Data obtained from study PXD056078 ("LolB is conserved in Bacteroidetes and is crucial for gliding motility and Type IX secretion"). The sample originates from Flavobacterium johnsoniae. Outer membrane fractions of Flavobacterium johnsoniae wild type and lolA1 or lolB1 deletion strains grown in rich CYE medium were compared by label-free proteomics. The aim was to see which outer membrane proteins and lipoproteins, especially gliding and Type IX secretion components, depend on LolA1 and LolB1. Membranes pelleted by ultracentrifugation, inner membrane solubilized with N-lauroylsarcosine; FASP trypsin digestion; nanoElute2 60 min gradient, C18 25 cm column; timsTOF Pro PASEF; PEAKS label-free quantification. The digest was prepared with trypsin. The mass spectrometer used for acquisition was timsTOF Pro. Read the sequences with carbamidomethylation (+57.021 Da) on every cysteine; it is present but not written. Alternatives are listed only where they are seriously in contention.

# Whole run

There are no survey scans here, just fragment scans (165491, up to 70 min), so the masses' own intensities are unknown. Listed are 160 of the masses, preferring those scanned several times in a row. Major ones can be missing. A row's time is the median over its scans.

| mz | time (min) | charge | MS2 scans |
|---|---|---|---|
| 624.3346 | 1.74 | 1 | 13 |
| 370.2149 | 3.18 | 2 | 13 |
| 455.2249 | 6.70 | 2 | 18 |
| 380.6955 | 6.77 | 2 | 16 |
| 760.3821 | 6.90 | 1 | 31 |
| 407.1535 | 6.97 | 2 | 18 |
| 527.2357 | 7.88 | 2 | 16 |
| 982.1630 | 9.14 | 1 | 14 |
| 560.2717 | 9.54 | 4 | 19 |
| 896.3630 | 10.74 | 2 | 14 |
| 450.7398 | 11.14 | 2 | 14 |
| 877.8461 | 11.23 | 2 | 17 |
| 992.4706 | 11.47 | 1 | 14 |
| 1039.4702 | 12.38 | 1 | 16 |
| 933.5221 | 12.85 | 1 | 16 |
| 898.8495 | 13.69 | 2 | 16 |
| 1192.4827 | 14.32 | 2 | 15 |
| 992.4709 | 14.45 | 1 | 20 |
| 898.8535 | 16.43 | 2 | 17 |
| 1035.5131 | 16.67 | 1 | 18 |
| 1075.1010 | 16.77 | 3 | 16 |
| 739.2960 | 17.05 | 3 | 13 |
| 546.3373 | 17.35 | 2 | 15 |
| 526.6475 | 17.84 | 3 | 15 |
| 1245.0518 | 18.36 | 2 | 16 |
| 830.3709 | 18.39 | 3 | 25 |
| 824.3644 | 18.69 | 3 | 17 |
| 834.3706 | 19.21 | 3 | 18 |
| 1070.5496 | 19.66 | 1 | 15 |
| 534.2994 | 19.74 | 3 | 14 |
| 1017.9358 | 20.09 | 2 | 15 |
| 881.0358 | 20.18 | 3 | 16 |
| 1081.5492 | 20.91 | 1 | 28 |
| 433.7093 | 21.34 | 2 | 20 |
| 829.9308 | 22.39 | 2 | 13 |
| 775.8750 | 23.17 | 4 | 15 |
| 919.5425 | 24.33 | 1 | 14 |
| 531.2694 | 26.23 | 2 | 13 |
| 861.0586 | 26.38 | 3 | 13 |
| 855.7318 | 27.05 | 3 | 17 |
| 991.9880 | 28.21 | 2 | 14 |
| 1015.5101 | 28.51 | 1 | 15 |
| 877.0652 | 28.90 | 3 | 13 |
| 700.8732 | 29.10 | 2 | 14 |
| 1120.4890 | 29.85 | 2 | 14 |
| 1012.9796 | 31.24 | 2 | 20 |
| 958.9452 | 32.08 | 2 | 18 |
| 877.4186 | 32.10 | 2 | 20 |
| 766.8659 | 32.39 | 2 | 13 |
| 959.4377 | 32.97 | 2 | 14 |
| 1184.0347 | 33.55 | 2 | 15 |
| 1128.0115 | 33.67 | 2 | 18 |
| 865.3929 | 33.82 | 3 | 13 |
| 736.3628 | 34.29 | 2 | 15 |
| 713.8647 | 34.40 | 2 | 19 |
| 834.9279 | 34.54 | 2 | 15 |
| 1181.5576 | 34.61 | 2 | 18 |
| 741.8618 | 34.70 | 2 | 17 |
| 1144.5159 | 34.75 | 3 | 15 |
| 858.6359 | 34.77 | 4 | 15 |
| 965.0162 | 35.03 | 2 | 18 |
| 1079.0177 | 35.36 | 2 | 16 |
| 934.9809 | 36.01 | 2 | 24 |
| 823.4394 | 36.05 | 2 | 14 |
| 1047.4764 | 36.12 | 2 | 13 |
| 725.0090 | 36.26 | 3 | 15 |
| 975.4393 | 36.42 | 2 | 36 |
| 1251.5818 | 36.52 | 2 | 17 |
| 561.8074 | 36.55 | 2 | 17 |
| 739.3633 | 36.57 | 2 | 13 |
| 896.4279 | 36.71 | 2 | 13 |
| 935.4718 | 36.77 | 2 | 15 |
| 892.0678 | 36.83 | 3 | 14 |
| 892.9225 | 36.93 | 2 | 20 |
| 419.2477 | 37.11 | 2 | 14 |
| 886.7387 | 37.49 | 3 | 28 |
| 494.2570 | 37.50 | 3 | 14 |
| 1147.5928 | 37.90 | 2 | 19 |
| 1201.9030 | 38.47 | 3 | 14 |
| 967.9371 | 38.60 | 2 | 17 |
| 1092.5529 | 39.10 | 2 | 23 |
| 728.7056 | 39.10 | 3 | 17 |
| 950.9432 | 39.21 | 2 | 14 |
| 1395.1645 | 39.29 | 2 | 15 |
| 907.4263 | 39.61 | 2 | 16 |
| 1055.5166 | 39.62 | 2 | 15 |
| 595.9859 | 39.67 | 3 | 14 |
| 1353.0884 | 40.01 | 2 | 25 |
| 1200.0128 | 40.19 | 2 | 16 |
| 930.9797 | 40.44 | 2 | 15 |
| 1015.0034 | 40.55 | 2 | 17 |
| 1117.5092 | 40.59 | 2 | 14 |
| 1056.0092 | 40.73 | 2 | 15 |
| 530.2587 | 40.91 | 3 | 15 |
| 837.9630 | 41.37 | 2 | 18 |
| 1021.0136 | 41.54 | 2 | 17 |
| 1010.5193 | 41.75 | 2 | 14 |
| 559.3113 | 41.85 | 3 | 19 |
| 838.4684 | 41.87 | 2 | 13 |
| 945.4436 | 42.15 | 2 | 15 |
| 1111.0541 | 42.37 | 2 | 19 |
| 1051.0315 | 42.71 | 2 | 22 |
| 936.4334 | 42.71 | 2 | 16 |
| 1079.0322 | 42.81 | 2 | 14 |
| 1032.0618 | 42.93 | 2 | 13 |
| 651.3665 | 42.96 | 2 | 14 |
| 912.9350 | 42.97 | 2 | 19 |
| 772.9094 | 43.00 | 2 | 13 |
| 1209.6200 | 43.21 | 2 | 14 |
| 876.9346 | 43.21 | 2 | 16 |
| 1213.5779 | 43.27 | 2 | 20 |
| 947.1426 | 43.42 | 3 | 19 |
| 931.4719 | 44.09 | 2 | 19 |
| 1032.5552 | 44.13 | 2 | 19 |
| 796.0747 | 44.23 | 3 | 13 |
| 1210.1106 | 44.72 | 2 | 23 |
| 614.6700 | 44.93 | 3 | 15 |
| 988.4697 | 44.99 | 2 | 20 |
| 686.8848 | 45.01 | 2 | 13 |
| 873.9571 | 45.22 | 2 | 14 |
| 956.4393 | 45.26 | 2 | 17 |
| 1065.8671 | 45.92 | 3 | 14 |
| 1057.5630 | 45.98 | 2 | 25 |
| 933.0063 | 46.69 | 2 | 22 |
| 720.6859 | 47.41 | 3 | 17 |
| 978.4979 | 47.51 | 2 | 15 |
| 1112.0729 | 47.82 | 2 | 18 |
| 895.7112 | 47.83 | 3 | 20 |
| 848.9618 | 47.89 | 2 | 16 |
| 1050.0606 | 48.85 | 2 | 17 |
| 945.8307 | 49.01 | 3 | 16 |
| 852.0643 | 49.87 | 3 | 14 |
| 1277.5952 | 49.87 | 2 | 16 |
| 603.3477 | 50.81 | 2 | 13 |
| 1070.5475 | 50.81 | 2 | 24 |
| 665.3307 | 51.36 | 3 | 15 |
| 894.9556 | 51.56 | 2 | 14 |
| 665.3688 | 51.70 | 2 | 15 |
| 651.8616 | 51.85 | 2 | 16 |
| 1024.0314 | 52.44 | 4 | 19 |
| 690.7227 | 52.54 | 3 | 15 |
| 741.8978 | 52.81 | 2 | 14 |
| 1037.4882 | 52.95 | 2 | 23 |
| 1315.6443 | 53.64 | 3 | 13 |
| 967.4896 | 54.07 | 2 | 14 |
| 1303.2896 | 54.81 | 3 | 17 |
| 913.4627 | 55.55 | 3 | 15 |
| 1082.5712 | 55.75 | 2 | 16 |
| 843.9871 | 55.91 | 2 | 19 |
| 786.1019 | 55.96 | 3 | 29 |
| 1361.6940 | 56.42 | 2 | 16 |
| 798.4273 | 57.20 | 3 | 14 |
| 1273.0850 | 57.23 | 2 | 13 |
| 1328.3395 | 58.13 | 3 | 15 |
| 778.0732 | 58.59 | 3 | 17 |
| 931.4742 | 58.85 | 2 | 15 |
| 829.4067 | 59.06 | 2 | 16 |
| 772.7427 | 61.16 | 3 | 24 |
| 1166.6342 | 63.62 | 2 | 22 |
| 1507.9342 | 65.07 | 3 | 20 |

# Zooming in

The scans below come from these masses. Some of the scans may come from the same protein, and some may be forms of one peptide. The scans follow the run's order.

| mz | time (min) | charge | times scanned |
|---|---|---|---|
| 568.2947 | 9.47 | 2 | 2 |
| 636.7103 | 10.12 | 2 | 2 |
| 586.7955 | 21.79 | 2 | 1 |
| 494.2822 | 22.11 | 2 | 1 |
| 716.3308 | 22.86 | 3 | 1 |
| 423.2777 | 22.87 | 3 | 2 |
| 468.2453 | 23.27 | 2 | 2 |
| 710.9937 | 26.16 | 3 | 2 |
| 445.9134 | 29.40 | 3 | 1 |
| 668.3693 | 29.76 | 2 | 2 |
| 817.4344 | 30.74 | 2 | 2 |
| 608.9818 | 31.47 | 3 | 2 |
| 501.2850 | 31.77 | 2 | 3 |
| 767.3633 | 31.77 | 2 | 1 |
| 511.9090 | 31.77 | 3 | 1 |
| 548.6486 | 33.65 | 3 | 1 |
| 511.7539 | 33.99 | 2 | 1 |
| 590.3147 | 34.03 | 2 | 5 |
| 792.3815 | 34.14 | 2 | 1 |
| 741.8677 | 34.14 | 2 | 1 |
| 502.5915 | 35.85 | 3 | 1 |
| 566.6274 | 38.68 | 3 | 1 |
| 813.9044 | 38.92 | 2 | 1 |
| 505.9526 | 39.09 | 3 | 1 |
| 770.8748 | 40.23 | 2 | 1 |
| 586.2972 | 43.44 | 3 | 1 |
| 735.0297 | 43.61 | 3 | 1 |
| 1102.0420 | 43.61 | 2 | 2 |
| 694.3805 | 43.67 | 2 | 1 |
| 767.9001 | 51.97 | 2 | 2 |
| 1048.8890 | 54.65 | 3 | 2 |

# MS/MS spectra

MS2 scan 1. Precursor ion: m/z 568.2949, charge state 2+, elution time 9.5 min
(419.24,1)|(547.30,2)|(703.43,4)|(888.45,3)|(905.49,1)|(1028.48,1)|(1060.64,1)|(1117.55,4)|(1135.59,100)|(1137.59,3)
Candidates:
1) TESDKRFPR - 90%
Annotated peaks:
  419.24 y3 +FPR
  703.43 y5 +KR
  905.49 y7 +SD
  1135.59 prec

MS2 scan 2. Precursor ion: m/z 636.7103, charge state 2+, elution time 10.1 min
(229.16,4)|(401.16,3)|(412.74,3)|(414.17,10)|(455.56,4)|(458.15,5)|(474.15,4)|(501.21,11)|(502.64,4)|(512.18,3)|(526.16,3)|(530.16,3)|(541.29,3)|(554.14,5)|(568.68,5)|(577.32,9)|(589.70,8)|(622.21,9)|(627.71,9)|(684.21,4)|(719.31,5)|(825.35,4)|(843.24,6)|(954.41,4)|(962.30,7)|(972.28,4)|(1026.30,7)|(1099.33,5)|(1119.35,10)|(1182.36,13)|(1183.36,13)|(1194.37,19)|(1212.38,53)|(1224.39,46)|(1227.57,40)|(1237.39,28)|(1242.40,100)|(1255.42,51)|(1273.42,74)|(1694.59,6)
Candidates: unidentified

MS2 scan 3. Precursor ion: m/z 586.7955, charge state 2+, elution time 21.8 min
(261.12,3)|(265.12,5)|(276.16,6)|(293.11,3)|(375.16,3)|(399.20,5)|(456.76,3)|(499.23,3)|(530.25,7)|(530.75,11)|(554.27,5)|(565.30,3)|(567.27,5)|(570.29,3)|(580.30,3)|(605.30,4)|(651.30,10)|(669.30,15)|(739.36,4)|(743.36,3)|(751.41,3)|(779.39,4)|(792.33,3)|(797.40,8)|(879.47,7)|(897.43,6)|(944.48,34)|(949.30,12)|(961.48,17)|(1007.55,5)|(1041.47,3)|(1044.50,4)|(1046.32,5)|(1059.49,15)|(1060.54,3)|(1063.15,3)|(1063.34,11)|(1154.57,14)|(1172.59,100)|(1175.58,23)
Candidates:
1) IDFKTEYEK - 99%
Annotated peaks:
  276.16 y2 +EK
  669.30 y5 +TEY
  797.40 y6 +K
  399.20 y6^2+
  944.48 y7 +F
  1059.49 y8 +D
  530.25 y8^2+
  897.43 b7
  651.30 y5-H2O
  779.39 y6-H2O
  1041.47 y8-H2O

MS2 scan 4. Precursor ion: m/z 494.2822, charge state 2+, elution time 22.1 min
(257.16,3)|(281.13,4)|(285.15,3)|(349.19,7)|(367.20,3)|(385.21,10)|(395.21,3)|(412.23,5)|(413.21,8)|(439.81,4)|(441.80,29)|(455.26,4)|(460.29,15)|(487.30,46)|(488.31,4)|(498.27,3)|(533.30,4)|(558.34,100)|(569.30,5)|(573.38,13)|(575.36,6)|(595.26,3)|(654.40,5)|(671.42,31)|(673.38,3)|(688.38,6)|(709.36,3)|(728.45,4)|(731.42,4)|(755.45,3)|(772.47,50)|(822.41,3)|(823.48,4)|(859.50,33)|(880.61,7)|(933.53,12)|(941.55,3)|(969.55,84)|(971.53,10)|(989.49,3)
Candidates: no confident match

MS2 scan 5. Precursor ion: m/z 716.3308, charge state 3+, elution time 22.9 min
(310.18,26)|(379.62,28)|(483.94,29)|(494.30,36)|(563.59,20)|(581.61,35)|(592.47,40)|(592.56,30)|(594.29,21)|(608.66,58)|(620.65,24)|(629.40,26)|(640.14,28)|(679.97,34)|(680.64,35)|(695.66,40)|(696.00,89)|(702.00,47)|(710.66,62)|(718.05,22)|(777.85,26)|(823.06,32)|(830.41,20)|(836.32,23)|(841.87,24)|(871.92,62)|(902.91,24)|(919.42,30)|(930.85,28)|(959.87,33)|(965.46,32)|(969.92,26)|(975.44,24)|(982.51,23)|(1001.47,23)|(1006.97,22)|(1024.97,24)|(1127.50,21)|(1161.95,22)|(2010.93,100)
Candidates:
1) M[Oxidation]AWGNMEKPEQHVGPEYK - 60%
2) none of these - 40%
Annotated peaks:
  310.18 y2 +YK
  871.92 y15^2+
  581.61 y15^3+
  836.32 b7
  777.85 b13^2+
  919.42 b16^2+ +GPE
  710.66 prec-NH3^3+

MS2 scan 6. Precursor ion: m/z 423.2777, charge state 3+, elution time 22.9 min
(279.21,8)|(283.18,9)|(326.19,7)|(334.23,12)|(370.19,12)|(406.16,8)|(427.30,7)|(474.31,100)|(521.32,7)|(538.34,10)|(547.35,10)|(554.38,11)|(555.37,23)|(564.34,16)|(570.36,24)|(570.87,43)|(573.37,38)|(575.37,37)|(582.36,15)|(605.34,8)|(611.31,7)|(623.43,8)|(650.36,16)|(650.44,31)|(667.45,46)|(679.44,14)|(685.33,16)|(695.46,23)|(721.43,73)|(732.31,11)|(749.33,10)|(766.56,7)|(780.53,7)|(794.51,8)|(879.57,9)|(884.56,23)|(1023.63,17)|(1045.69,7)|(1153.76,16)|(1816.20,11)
Candidates:
1) KVRPTIVLVSR - 99%
Annotated peaks:
  474.31 y4
  573.37 y5 +V
  884.56 y8 +PTI
  570.36 y10^2+ +VR
  582.36 b5
  695.46 b6 +I
  794.51 b7 +V
  547.35 b10^2+ +LVS
  555.37 y5-H2O
  1023.63 y9-NH3
  283.18 b5-NH3^2+
  538.34 b10-H2O^2+
  554.38 a5
  667.45 a6

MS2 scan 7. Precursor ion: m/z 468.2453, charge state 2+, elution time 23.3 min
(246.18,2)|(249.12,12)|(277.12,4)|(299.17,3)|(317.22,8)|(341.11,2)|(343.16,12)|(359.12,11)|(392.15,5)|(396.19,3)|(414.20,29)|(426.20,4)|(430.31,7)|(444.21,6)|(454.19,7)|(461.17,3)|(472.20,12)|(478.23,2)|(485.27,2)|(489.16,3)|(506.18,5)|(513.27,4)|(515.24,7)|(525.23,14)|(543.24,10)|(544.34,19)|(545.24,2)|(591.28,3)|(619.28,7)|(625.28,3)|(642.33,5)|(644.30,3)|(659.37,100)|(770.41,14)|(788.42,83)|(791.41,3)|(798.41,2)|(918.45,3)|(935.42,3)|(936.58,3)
Candidates:
1) FEDNIAVK - 99%
Annotated peaks:
  246.18 y2 +VK
  317.22 y3 +A
  430.31 y4 +I
  544.34 y5 +N
  659.37 y6 +D
  788.42 y7 +E
  392.15 b3 +FED
  506.18 b4 +N
  619.28 b5 +I
  770.41 y7-H2O
  489.16 b4-NH3
  249.12 a2
  591.28 a5
  299.17 NIA internal
  341.11 EDN-H2O internal
  359.12 EDN internal
  414.20 DNIA internal
  472.20 EDNI internal

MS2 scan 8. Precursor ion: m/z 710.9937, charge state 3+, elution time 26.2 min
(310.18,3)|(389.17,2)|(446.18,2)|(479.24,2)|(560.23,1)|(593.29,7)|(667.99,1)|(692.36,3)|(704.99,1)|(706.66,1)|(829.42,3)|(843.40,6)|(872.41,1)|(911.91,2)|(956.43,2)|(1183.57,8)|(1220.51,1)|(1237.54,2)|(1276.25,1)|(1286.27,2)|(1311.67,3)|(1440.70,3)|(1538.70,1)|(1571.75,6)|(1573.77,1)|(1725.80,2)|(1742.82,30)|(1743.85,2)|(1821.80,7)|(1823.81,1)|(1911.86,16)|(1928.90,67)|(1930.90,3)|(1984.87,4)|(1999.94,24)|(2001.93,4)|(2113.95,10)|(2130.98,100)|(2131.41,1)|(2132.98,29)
Candidates:
1) MAWGNMEKPEQHVGPEYK - 99%
Annotated peaks:
  310.18 y2 +YK
  593.29 y5 +GPE
  692.36 y6 +V
  829.42 y7 +H
  479.24 y8^2+ +Q
  1183.57 y10 +PE
  1311.67 y11 +K
  1440.70 y12 +E
  1571.75 y13 +M
  843.40 y14^2+ +N
  1742.82 y15 +G
  1928.90 y16 +W
  1999.94 y17 +A
  389.17 b3 +MAW
  446.18 b4 +G
  560.23 b5 +N
  1538.70 b13
  1821.80 b16 +GPE
  1984.87 b17 +Y
  1725.80 y15-NH3
  1911.86 y16-NH3
  956.43 y16-NH3^2+
  704.99 prec-H2O^3+
  2130.98 prec

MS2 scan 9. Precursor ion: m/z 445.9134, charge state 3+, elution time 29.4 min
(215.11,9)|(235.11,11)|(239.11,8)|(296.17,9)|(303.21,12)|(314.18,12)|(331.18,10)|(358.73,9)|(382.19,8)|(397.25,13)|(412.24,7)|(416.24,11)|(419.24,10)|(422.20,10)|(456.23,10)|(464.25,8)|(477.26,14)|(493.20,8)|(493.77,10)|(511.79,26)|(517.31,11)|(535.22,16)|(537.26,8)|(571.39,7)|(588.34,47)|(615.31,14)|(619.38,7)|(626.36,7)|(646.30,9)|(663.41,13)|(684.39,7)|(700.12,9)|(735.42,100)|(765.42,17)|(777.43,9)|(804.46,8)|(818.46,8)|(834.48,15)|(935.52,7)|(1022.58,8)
Candidates:
1) EIASTVFAVDKR - 99%
Annotated peaks:
  303.21 y2 +KR
  517.31 y4 +VD
  588.34 y5 +A
  735.42 y6 +F
  834.48 y7 +V
  935.52 y8 +T
  1022.58 y9 +S
  511.79 y9^2+
  296.17 b3-H2O

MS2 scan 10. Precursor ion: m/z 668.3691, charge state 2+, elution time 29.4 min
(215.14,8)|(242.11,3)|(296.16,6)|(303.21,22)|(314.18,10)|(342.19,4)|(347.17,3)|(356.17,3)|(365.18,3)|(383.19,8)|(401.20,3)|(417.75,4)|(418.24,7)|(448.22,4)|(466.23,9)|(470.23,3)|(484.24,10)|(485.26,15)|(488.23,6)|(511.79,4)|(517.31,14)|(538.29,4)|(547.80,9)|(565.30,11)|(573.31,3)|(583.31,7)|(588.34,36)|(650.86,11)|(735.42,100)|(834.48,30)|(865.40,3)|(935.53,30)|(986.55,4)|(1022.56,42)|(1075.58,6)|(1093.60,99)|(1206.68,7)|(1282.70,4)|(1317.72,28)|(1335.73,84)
Same neutral mass as scan 9, in a different charge state and at about the same time. Shared peaks include scan 9's y2, y4, y5, y6, y7, y8, y9 and y9^2+.
Candidates:
1) EIASTVFAVDKR - 99%
Annotated peaks:
  303.21 y2 +KR
  418.24 y3 +D
  517.31 y4 +V
  588.34 y5 +A
  735.42 y6 +F
  834.48 y7 +V
  417.75 y7^2+
  935.53 y8 +T
  1022.56 y9 +S
  511.79 y9^2+
  1093.60 y10 +A
  1206.68 y11 +I
  314.18 b3 +EIA
  401.20 b4 +S
  1075.58 y10-H2O
  538.29 y10-H2O^2+
  296.16 b3-H2O
  383.19 b4-H2O
  484.24 b5-H2O
  583.31 b6-H2O
  215.14 a2
  1335.73 prec

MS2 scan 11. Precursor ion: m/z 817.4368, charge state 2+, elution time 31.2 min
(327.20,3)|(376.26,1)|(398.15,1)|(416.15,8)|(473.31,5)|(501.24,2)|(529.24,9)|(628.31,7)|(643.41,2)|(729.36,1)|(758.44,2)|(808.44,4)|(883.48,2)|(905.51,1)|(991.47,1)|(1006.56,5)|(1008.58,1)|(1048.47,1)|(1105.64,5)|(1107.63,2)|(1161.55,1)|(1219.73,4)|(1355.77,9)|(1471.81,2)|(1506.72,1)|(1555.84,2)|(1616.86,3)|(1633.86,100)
Candidates:
1) YDHLVTFDGLPTKK - 99%
Annotated peaks:
  376.26 y3 +TKK
  473.31 y4 +P
  643.41 y6 +GL
  758.44 y7 +D
  905.51 y8 +F
  1006.56 y9 +T
  1105.64 y10 +V
  1355.77 y12 +HL
  416.15 b3 +YDH
  529.24 b4 +L
  628.31 b5 +V
  729.36 b6 +T
  1048.47 b9 +FDG
  1161.55 b10 +L
  398.15 b3-H2O
  501.24 a4
  808.44 prec-H2O^2+
  1633.86 prec
  327.20 PTK internal

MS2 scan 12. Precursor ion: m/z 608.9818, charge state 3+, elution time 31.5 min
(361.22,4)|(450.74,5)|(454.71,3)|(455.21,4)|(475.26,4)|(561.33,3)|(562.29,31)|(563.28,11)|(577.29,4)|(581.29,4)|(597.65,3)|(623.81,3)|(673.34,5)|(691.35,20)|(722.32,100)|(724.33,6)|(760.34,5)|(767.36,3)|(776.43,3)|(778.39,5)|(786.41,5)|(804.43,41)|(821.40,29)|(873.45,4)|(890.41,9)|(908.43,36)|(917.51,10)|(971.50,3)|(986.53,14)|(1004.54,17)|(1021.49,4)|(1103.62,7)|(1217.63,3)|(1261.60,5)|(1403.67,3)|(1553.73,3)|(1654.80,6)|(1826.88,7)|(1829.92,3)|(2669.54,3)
Candidates:
1) LKNDGYLLSVCSNSVR - 99%
Annotated peaks:
  361.22 y3 +SVR
  475.26 y4 +N
  562.29 y5 +S
  722.32 y6 +C
  821.40 y7 +V
  908.43 y8 +S
  454.71 y8^2+
  1021.49 y9 +L
  691.35 b6
  804.43 b7 +L
  917.51 b8 +L
  1004.54 b9 +S
  1103.62 b10 +V
  890.41 y8-H2O
  786.41 b7-H2O
  450.74 b8-NH3^2+
  986.53 b9-H2O
  623.81 b11-NH3^2+
  767.36 b14-H2O^2+
  776.43 a7

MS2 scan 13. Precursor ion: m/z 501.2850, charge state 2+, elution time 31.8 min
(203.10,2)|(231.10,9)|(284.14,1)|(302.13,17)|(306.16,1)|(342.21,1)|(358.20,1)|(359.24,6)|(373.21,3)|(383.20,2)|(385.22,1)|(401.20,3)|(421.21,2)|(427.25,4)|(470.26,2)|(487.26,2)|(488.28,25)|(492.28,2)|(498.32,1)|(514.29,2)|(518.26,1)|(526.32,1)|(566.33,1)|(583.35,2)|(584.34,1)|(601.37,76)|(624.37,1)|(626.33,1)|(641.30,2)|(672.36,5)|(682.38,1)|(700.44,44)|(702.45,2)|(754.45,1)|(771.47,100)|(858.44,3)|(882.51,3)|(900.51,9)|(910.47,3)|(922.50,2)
Candidates:
1) TEAVLELAR - 99%
Annotated peaks:
  359.24 y3 +LAR
  488.28 y4 +E
  601.37 y5 +L
  700.44 y6 +V
  771.47 y7 +A
  900.51 y8 +E
  231.10 b2 +TE
  302.13 b3 +A
  401.20 b4 +V
  514.29 b5 +L
  342.21 y3-NH3
  583.35 y5-H2O
  584.34 y5-NH3
  754.45 y7-NH3
  882.51 y8-H2O
  373.21 a4
  492.28 prec-H2O^2+

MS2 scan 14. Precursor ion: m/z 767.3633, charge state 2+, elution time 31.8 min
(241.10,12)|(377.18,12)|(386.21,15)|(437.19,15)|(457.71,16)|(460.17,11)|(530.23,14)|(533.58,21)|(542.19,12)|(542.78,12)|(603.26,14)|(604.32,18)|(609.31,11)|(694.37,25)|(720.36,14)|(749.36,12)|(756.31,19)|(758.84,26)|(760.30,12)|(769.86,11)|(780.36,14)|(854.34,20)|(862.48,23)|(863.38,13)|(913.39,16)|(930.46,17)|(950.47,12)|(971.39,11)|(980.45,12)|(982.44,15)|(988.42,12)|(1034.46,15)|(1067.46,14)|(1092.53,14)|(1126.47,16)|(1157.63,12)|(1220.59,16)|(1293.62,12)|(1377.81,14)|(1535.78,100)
Candidates:
1) ANNHFVAPMFEEK - 90%
Annotated peaks:
  780.36 y6
  950.47 y8 +VA
  437.19 b4
  982.44 b9
  758.84 prec-NH3^2+

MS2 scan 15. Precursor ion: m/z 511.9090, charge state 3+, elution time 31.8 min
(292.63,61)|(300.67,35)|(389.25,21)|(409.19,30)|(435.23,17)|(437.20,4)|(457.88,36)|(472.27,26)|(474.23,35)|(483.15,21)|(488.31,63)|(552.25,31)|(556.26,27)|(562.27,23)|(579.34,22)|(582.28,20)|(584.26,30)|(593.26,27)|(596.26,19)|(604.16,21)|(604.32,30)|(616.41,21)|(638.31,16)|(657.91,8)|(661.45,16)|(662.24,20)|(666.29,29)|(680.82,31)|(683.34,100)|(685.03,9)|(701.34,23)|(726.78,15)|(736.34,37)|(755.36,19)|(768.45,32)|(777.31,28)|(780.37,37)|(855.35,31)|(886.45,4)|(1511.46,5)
Candidates:
1) ANNHFVAPMFEEK - 90%
Annotated peaks:
  780.37 y6
  437.20 b4
  584.26 b5 +F
  292.63 b5^2+
  666.29 b6-NH3
  556.26 b10-H2O^2+

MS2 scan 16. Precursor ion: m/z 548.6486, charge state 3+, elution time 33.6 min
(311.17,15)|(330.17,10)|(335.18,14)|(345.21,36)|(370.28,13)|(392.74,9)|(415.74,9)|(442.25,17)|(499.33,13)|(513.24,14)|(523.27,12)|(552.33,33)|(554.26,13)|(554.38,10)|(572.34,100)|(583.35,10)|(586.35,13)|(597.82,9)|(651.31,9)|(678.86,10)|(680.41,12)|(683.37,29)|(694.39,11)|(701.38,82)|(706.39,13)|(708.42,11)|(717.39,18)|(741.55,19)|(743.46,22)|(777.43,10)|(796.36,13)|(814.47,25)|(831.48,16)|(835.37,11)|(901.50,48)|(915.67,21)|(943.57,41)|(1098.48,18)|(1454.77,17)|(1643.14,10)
Candidates:
1) KKLEMLSLEGGLPTK - 99%
Annotated peaks:
  345.21 y3 +PTK
  572.34 y6 +GGL
  701.38 y7 +E
  814.47 y8 +L
  901.50 y9 +S
  694.39 y13^2+
  370.28 b3 +KKL
  499.33 b4 +E
  743.46 b6 +ML
  415.74 b7^2+ +S
  943.57 b8 +L
  683.37 y7-H2O
  442.25 y9-H2O^2+

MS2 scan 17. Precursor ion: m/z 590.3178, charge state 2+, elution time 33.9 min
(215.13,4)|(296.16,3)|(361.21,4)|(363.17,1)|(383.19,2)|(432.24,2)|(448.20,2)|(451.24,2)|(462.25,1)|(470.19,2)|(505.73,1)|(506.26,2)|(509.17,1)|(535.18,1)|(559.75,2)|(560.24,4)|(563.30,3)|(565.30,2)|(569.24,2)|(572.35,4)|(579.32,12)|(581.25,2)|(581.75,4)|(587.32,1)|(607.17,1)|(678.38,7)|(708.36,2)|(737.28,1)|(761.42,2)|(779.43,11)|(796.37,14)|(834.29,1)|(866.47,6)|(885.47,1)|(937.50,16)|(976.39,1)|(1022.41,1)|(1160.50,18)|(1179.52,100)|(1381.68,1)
Against scan 9, this peptide measures about 156.10 Da lighter. Moved by the same mass: that scan's y4 to 361.21 (y3 here), y5 to 432.24 (y4 here), y6 to 579.32 (y5 here), y7 to 678.38 (y6 here), y8 to 779.43 (y7 here).
Candidates:
1) EIASTVFAVDK - 99%
Annotated peaks:
  361.21 y3 +VDK
  432.24 y4 +A
  579.32 y5 +F
  678.38 y6 +V
  779.43 y7 +T
  866.47 y8 +S
  937.50 y9 +A
  761.42 y7-H2O
  296.16 b3-H2O

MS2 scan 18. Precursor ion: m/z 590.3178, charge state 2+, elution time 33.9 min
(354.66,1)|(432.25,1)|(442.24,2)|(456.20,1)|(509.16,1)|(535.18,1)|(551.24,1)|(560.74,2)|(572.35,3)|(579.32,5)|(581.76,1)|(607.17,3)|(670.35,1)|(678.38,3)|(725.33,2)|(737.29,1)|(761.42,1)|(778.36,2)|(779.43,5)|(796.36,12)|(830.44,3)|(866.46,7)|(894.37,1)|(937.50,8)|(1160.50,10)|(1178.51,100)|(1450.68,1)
The same precursor as scan 17 and at about the same time. The peaks in common include that scan's y4, y5, y6, y7, y8 and y9.
Candidates:
1) EIASTVFAVDK - 99%
Annotated peaks:
  432.25 y4
  579.32 y5 +F
  678.38 y6 +V
  779.43 y7 +T
  866.46 y8 +S
  937.50 y9 +A
  761.42 y7-H2O

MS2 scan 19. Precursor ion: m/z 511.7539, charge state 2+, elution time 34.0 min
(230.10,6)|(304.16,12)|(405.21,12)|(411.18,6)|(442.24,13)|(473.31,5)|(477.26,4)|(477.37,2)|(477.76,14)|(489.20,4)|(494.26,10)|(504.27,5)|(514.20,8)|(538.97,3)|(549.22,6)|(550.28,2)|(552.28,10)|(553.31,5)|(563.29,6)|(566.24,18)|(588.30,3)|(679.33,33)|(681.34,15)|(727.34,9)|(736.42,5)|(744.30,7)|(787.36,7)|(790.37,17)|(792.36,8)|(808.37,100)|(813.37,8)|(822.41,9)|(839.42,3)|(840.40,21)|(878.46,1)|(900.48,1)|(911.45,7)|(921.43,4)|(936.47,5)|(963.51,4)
Candidates:
1) TIELMMER - 99%
Annotated peaks:
  304.16 y2 +ER
  566.24 y4 +MM
  679.33 y5 +L
  808.37 y6 +E
  549.22 y4-NH3

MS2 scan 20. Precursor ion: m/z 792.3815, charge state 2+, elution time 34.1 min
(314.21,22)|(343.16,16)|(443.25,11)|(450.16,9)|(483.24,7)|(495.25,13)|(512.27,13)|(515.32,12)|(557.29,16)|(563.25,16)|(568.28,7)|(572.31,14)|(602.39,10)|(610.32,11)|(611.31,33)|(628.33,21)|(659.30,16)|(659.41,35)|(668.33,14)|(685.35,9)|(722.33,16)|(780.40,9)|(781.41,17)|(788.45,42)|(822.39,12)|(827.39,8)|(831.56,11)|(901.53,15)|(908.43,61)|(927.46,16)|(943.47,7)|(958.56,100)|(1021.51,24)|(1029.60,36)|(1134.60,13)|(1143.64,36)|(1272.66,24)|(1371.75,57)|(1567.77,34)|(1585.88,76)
Against scan 12, the neutral mass is about 241.18 Da lighter. Recurring here: scan 12's y6, y8 and y9. Moved by the same mass: that scan's b6 to 450.16 (b4 here), b7 to 563.25 (b5 here).
Candidates:
1) NDGYLLSVCSNSVR - 90%
Annotated peaks:
  722.33 y6
  908.43 y8 +SV
  1021.51 y9 +L
  1134.60 y10 +L
  450.16 b4
  563.25 b5 +L
  659.30 b6-NH3

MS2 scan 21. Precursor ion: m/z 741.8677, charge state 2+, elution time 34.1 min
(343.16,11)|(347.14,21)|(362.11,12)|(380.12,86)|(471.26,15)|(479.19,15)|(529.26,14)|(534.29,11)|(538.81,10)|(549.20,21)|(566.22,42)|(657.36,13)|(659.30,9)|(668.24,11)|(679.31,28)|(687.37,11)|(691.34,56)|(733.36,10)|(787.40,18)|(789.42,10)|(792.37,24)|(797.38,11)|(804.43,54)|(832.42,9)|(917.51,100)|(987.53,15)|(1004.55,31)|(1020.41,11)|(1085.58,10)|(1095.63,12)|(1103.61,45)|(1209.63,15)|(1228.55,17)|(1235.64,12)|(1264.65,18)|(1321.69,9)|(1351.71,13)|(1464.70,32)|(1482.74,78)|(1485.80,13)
Relative to scan 12, this peptide measures about 342.20 Da lighter. Recurring here: that scan's b6, b7, b8, b9 and b10. Shifted by that mass: that scan's y6 to 380.12 (y3 here), y7 to 479.19 (y4 here), y8 to 566.22 (y5 here).
Candidates:
1) LKNDGYLLSVCSN - 99%
Annotated peaks:
  380.12 y3 +CSN
  479.19 y4 +V
  566.22 y5 +S
  679.31 y6 +L
  471.26 b4
  691.34 b6 +GY
  804.43 b7 +L
  917.51 b8 +L
  1004.55 b9 +S
  1103.61 b10 +V
  362.11 y3-H2O
  549.20 y5-NH3
  787.40 b7-NH3
  987.53 b9-NH3
  733.36 prec-NH3^2+
  347.14 SVC internal

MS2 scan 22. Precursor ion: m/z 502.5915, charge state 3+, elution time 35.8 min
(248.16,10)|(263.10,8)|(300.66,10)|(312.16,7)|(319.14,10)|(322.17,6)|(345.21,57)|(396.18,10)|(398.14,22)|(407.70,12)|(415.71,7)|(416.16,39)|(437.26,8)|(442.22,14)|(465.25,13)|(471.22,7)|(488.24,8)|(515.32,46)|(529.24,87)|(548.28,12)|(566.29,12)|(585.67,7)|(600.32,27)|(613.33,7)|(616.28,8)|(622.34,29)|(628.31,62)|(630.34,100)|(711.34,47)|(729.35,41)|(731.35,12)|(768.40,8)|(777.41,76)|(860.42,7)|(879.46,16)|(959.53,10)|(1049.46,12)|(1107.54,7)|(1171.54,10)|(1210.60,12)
Relative to scan 11, the neutral mass is about 128.11 Da lighter. The peaks in common include that scan's b3, b4, b5 and b6. Moved by the same mass: that scan's y3 to 248.16 (y2 here), y4 to 345.21 (y3 here), y6 to 515.32 (y5 here), y7 to 630.34 (y6 here), y8 to 777.41 (y7 here).
Candidates:
1) YDHLVTFDGLPTK - 99%
Annotated peaks:
  248.16 y2 +TK
  345.21 y3 +P
  515.32 y5 +GL
  630.34 y6 +D
  777.41 y7 +F
  416.16 b3 +YDH
  529.24 b4 +L
  628.31 b5 +V
  729.35 b6 +T
  959.53 y9-H2O
  398.14 b3-H2O
  711.34 b6-H2O
  600.32 a5
  263.10 FD internal

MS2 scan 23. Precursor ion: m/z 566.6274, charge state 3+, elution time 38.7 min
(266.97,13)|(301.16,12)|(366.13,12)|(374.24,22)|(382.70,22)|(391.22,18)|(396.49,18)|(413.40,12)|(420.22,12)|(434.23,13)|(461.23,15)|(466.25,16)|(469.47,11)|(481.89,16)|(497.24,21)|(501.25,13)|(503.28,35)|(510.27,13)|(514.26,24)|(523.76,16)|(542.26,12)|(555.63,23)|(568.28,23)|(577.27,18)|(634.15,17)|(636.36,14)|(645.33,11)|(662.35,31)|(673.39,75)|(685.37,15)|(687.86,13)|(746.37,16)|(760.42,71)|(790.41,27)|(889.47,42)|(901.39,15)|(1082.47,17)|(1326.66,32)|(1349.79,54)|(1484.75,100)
Candidates:
1) TLDKGFFESGIELNK - 90%
Annotated peaks:
  374.24 y3 +LNK
  503.28 y4 +E
  673.39 y6 +GI
  760.42 y7 +S
  889.47 y8 +E
  662.35 b6
  790.41 y14-NH3^2+
  645.33 b6-NH3
  461.23 b8-NH3^2+

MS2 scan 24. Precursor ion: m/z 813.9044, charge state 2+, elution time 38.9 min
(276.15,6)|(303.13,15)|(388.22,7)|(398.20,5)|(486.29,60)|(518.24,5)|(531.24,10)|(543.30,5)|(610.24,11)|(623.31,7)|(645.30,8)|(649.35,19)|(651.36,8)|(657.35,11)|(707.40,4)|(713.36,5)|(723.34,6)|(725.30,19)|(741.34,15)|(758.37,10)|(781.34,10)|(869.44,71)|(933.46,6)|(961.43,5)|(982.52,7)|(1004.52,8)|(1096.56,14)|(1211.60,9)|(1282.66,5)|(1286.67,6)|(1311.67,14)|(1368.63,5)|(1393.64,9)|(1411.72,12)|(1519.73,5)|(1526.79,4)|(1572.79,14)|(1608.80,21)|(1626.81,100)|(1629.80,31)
Candidates:
1) TNSLDNLGYYPLEK - 99%
Annotated peaks:
  276.15 y2 +EK
  486.29 y4 +PL
  649.35 y5 +Y
  869.44 y7 +GY
  982.52 y8 +L
  1096.56 y9 +N
  1211.60 y10 +D
  1411.72 y12 +SL
  303.13 b3 +TNS
  531.24 b5 +LD
  758.37 b7 +NL
  398.20 b4-H2O
  741.34 b7-NH3
  961.43 b9-NH3

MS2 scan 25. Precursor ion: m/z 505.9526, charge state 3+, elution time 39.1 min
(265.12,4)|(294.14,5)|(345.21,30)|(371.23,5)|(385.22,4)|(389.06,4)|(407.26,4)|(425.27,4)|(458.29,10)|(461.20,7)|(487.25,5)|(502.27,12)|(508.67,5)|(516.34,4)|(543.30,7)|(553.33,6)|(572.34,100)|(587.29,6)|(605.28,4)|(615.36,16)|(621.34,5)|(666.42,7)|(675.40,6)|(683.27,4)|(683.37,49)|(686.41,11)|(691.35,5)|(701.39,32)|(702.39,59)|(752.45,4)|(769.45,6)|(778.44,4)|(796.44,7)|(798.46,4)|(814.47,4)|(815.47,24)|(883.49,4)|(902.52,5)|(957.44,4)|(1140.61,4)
Against scan 16, the neutral mass is about 128.09 Da lighter. Shared peaks include that scan's y3, y6, y7 and y8. Moved by the same mass: scan 16's b6 to 615.36 (b5 here), b8 to 815.47 (b7 here).
Candidates:
1) KLEMLSLEGGLPTK - 99%
Annotated peaks:
  345.21 y3 +PTK
  458.29 y4 +L
  572.34 y6 +GG
  701.39 y7 +E
  814.47 y8 +L
  371.23 b3 +KLE
  502.27 b4 +M
  615.36 b5 +L
  702.39 b6 +S
  815.47 b7 +L
  683.37 y7-H2O
  796.44 y8-H2O
  883.49 y9-H2O
  461.20 EMLS internal

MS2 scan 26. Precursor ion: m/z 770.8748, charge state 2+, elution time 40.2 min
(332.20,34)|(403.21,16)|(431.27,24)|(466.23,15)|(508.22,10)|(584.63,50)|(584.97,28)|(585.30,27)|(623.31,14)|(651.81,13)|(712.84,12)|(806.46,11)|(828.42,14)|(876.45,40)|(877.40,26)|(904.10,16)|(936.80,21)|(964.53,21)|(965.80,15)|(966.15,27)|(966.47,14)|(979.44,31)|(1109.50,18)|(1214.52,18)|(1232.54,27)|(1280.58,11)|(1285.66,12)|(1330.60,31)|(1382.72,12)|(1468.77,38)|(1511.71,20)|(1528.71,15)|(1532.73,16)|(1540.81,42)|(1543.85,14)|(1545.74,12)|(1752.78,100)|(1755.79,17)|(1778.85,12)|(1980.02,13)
Candidates:
1) FIAVMTPMCENVK with an M+1 precursor - 35%
2) none of these - 65%
Annotated peaks:
  877.40 y7
  1109.50 y9 +MT
  332.20 b3 +FIA
  431.27 b4 +V

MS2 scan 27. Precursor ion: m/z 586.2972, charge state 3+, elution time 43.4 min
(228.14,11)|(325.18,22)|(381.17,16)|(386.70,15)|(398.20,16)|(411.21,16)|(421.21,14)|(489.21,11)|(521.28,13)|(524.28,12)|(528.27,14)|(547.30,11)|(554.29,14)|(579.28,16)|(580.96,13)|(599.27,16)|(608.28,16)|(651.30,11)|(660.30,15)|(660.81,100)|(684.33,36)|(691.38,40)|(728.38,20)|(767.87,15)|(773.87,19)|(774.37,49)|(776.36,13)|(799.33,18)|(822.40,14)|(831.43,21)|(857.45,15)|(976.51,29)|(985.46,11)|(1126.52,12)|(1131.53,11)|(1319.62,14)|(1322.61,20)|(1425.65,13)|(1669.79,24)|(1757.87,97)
Candidates:
1) PINISTFYHYTSWK - 80%
2) none of these - 20%
Annotated peaks:
  521.28 y4
  684.33 y5 +Y
  1131.53 y8 +FYH
  1319.62 y10 +ST
  660.30 y10^2+
  773.87 y12^2+ +NI
  325.18 b3 +PIN
  608.28 y9-NH3^2+
  651.30 y10-H2O^2+
  528.27 b9-H2O^2+
  660.81 b11-NH3^2+

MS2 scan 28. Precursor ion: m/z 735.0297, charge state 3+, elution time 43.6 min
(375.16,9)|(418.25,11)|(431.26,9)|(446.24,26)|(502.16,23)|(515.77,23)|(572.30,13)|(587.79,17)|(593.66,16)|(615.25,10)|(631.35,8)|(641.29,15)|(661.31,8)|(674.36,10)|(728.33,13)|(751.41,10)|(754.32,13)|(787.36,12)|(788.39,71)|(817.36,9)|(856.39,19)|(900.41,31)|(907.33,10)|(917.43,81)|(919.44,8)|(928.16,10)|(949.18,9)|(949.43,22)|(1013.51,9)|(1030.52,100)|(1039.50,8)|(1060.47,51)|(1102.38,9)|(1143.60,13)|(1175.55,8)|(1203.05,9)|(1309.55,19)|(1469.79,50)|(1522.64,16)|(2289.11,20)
Candidates:
1) LGFQPDECLIIEDNQNGIK - 90%
Annotated peaks:
  431.26 y4
  788.39 y7 +DNQ
  917.43 y8 +E
  1030.52 y9 +I
  515.77 y9^2+
  1143.60 y10 +I
  572.30 y10^2+
  446.24 b4
  787.36 b7 +PDE
  1060.47 b9 +CL
  900.41 y8-NH3
  1013.51 y9-NH3
  641.29 b6-NH3
  418.25 a4
  728.33 PDECLI internal

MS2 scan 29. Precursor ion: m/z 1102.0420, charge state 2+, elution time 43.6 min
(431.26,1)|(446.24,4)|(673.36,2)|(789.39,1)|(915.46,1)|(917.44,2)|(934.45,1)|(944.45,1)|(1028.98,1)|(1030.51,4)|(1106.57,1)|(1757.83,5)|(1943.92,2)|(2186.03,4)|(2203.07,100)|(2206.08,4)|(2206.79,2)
Same neutral mass as scan 28, in a different charge state and at about the same time. Recurring here: scan 28's b4, y4, y8 and y9.
Candidates:
1) LGFQPDECLIIEDNQNGIK - 90%
Annotated peaks:
  431.26 y4
  673.36 y6 +NQ
  917.44 y8 +ED
  1030.51 y9 +I
  1757.83 y15
  446.24 b4
  934.45 y16-H2O^2+
  2203.07 prec

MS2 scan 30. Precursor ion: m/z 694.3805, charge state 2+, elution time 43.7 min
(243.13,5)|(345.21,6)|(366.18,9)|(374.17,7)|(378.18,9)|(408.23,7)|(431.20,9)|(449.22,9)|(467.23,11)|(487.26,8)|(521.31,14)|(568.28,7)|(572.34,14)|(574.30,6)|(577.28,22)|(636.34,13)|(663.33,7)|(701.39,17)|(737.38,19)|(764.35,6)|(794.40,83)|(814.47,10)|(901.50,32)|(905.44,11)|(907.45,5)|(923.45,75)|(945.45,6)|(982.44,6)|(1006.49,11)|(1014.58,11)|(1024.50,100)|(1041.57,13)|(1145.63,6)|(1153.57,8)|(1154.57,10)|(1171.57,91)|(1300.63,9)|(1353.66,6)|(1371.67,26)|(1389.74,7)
Against scan 25, this peptide measures about 128.09 Da lighter. Shared peaks include scan 25's y3, y6, y7 and y8. Shifted by that mass: scan 25's b4 to 374.17 (b3 here), b5 to 487.26 (b4 here), b6 to 574.30 (b5 here).
Candidates:
1) LEMLSLEGGLPTK - 99%
Annotated peaks:
  345.21 y3 +PTK
  572.34 y6 +GGL
  701.39 y7 +E
  814.47 y8 +L
  901.50 y9 +S
  1014.58 y10 +L
  1145.63 y11 +M
  374.17 b3 +LEM
  487.26 b4 +L
  574.30 b5 +S
Likely also present: AFFTEGTDLFNK (2+), giving b3 366.18, y3 408.23, b4 467.23, y4 521.31, y5 636.34, y6 737.38, y7 794.40, y8 923.45, y9 1024.50, y10 1171.57

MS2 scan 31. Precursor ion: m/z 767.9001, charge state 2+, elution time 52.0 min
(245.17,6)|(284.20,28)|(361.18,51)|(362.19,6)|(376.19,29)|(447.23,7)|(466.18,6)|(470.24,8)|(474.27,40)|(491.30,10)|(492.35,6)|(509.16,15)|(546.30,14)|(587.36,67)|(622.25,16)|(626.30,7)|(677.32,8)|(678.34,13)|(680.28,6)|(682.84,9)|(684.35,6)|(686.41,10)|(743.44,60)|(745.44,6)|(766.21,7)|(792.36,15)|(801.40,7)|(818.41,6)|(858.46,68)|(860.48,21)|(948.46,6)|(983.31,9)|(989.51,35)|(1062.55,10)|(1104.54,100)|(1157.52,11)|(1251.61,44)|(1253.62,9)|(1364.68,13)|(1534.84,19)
Candidates:
1) AVIFDMDGVLIDAR - 99%
Annotated peaks:
  361.18 y3 +DAR
  474.27 y4 +I
  587.36 y5 +L
  686.41 y6 +V
  743.44 y7 +G
  858.46 y8 +D
  989.51 y9 +M
  1104.54 y10 +D
  1251.61 y11 +F
  626.30 y11^2+
  1364.68 y12 +I
  682.84 y12^2+
  284.20 b3 +AVI
  546.30 b5 +FD
  792.36 b7 +MD
  948.46 b9 +GV
  376.19 IFD internal

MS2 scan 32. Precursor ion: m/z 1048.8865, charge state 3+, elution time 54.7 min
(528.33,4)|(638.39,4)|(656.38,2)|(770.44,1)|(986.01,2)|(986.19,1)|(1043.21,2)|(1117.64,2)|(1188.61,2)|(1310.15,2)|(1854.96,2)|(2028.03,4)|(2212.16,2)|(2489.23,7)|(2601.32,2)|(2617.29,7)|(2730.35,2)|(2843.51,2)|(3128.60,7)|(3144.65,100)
Candidates:
1) TSLLLQGGYALGDVPLTHLYNTMPNNLTK - 90%
Annotated peaks:
  986.01 y17^2+
  2028.03 y18 +G
  2212.16 y20 +AL
  2489.23 y23 +GGY
  2617.29 y24 +Q
  2730.35 y25 +L
  2843.51 y26 +L
  986.19 y27^3+ +L
  528.33 b5
  770.44 b8 +QGG
  1117.64 b11 +YAL
  638.39 b6-H2O
  1043.21 prec-NH3^3+
  3144.65 prec

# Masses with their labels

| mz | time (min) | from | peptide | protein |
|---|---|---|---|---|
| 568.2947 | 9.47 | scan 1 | TESDKRFPR | Carboxypeptidase-like regulatory domain-containing protein (A5FMF7) |
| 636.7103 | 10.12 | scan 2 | no label | - |
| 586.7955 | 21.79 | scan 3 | IDFKTEYEK | Carboxypeptidase-like regulatory domain-containing protein (A5FMF7) |
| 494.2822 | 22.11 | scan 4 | no label | - |
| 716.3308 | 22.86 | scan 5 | M[Oxidation]AWGNMEKPEQHVGPEYK (uncertain) | Carboxypeptidase-like regulatory domain-containing protein (A5FMF7), if the peptide is right |
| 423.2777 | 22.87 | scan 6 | KVRPTIVLVSR | Carboxypeptidase-like regulatory domain-containing protein (A5FMF7) |
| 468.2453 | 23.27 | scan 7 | FEDNIAVK | Carboxypeptidase-like regulatory domain-containing protein (A5FMF7) |
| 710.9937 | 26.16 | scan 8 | MAWGNMEKPEQHVGPEYK | Carboxypeptidase-like regulatory domain-containing protein (A5FMF7) |
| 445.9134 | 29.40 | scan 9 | EIASTVFAVDKR | Carboxypeptidase-like regulatory domain-containing protein (A5FMF7) |
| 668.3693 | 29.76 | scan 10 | EIASTVFAVDKR | Carboxypeptidase-like regulatory domain-containing protein (A5FMF7) |
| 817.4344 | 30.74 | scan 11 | YDHLVTFDGLPTKK | HAD-superfamily hydrolase, subfamily IA, variant 3 (A5FN28) |
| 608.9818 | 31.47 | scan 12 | LKNDGYLLSVCSNSVR | HAD-superfamily hydrolase, subfamily IA, variant 3 (A5FN28) |
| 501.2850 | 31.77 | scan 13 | TEAVLELAR | Carboxypeptidase-like regulatory domain-containing protein (A5FMF7) |
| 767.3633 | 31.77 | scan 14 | ANNHFVAPMFEEK | SGNH/GDSL hydrolase family protein (A5FN89) |
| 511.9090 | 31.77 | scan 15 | ANNHFVAPMFEEK | SGNH/GDSL hydrolase family protein (A5FN89) |
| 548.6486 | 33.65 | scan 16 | KKLEMLSLEGGLPTK | HAD-superfamily hydrolase, subfamily IA, variant 3 (A5FN28) |
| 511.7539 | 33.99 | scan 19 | TIELMMER | HAD-superfamily hydrolase, subfamily IA, variant 3 (A5FN28) |
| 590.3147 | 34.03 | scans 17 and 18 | EIASTVFAVDK | Carboxypeptidase-like regulatory domain-containing protein (A5FMF7) |
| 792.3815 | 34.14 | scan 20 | NDGYLLSVCSNSVR | HAD-superfamily hydrolase, subfamily IA, variant 3 (A5FN28) |
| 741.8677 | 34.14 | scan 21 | LKNDGYLLSVCSN | HAD-superfamily hydrolase, subfamily IA, variant 3 (A5FN28) |
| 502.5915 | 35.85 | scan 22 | YDHLVTFDGLPTK | HAD-superfamily hydrolase, subfamily IA, variant 3 (A5FN28) |
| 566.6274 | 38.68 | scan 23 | TLDKGFFESGIELNK | Carboxypeptidase-like regulatory domain-containing protein (A5FMF7) |
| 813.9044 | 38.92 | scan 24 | TNSLDNLGYYPLEK | SGNH/GDSL hydrolase family protein (A5FN89) |
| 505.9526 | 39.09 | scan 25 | KLEMLSLEGGLPTK | HAD-superfamily hydrolase, subfamily IA, variant 3 (A5FN28) |
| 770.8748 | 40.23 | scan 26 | FIAVMTPMCENVK with an M+1 precursor (only a guess) | SGNH/GDSL hydrolase family protein (A5FN89), if the peptide is right |
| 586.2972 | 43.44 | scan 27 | PINISTFYHYTSWK (uncertain) | Carboxypeptidase-like regulatory domain-containing protein (A5FMF7), if the peptide is right |
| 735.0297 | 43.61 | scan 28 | LGFQPDECLIIEDNQNGIK | HAD-superfamily hydrolase, subfamily IA, variant 3 (A5FN28) |
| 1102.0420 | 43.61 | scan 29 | LGFQPDECLIIEDNQNGIK | HAD-superfamily hydrolase, subfamily IA, variant 3 (A5FN28) |
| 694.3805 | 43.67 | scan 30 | LEMLSLEGGLPTK | HAD-superfamily hydrolase, subfamily IA, variant 3 (A5FN28) |
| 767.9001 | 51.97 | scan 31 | AVIFDMDGVLIDAR | HAD-superfamily hydrolase, subfamily IA, variant 3 (A5FN28) |
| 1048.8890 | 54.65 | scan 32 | TSLLLQGGYALGDVPLTHLYNTMPNNLTK | Carboxypeptidase-like regulatory domain-containing protein (A5FMF7) |

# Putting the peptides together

- Scans 1, 3, 6, 7, 8, 9, 10, 13, 17, 18, 23 and 32: 10 peptides of Carboxypeptidase-like regulatory domain-containing protein (Fjoh_0576, A5FMF7). These scans cover residues 534-545, 578-586, 632-640, 662-670, 678-706, 751-794 and 815-822 of its 831 residues. Scans 5 and 27 may belong here too.
- Scans 11, 12, 16, 19, 20, 21, 22, 25, 28, 29, 30 and 31: 11 peptides of HAD-superfamily hydrolase, subfamily IA, variant 3 (Fjoh_0350, A5FN28). These scans cover residues 5-18, 39-66, 100-115, 117-124 and 157-175 of its 208 residues.
- Scans 14, 15 and 24: 2 peptides of SGNH/GDSL hydrolase family protein (Fjoh_0301, A5FN89). These scans cover residues 60-72 and 179-192 of its 293 residues. Scan 26 may belong here too.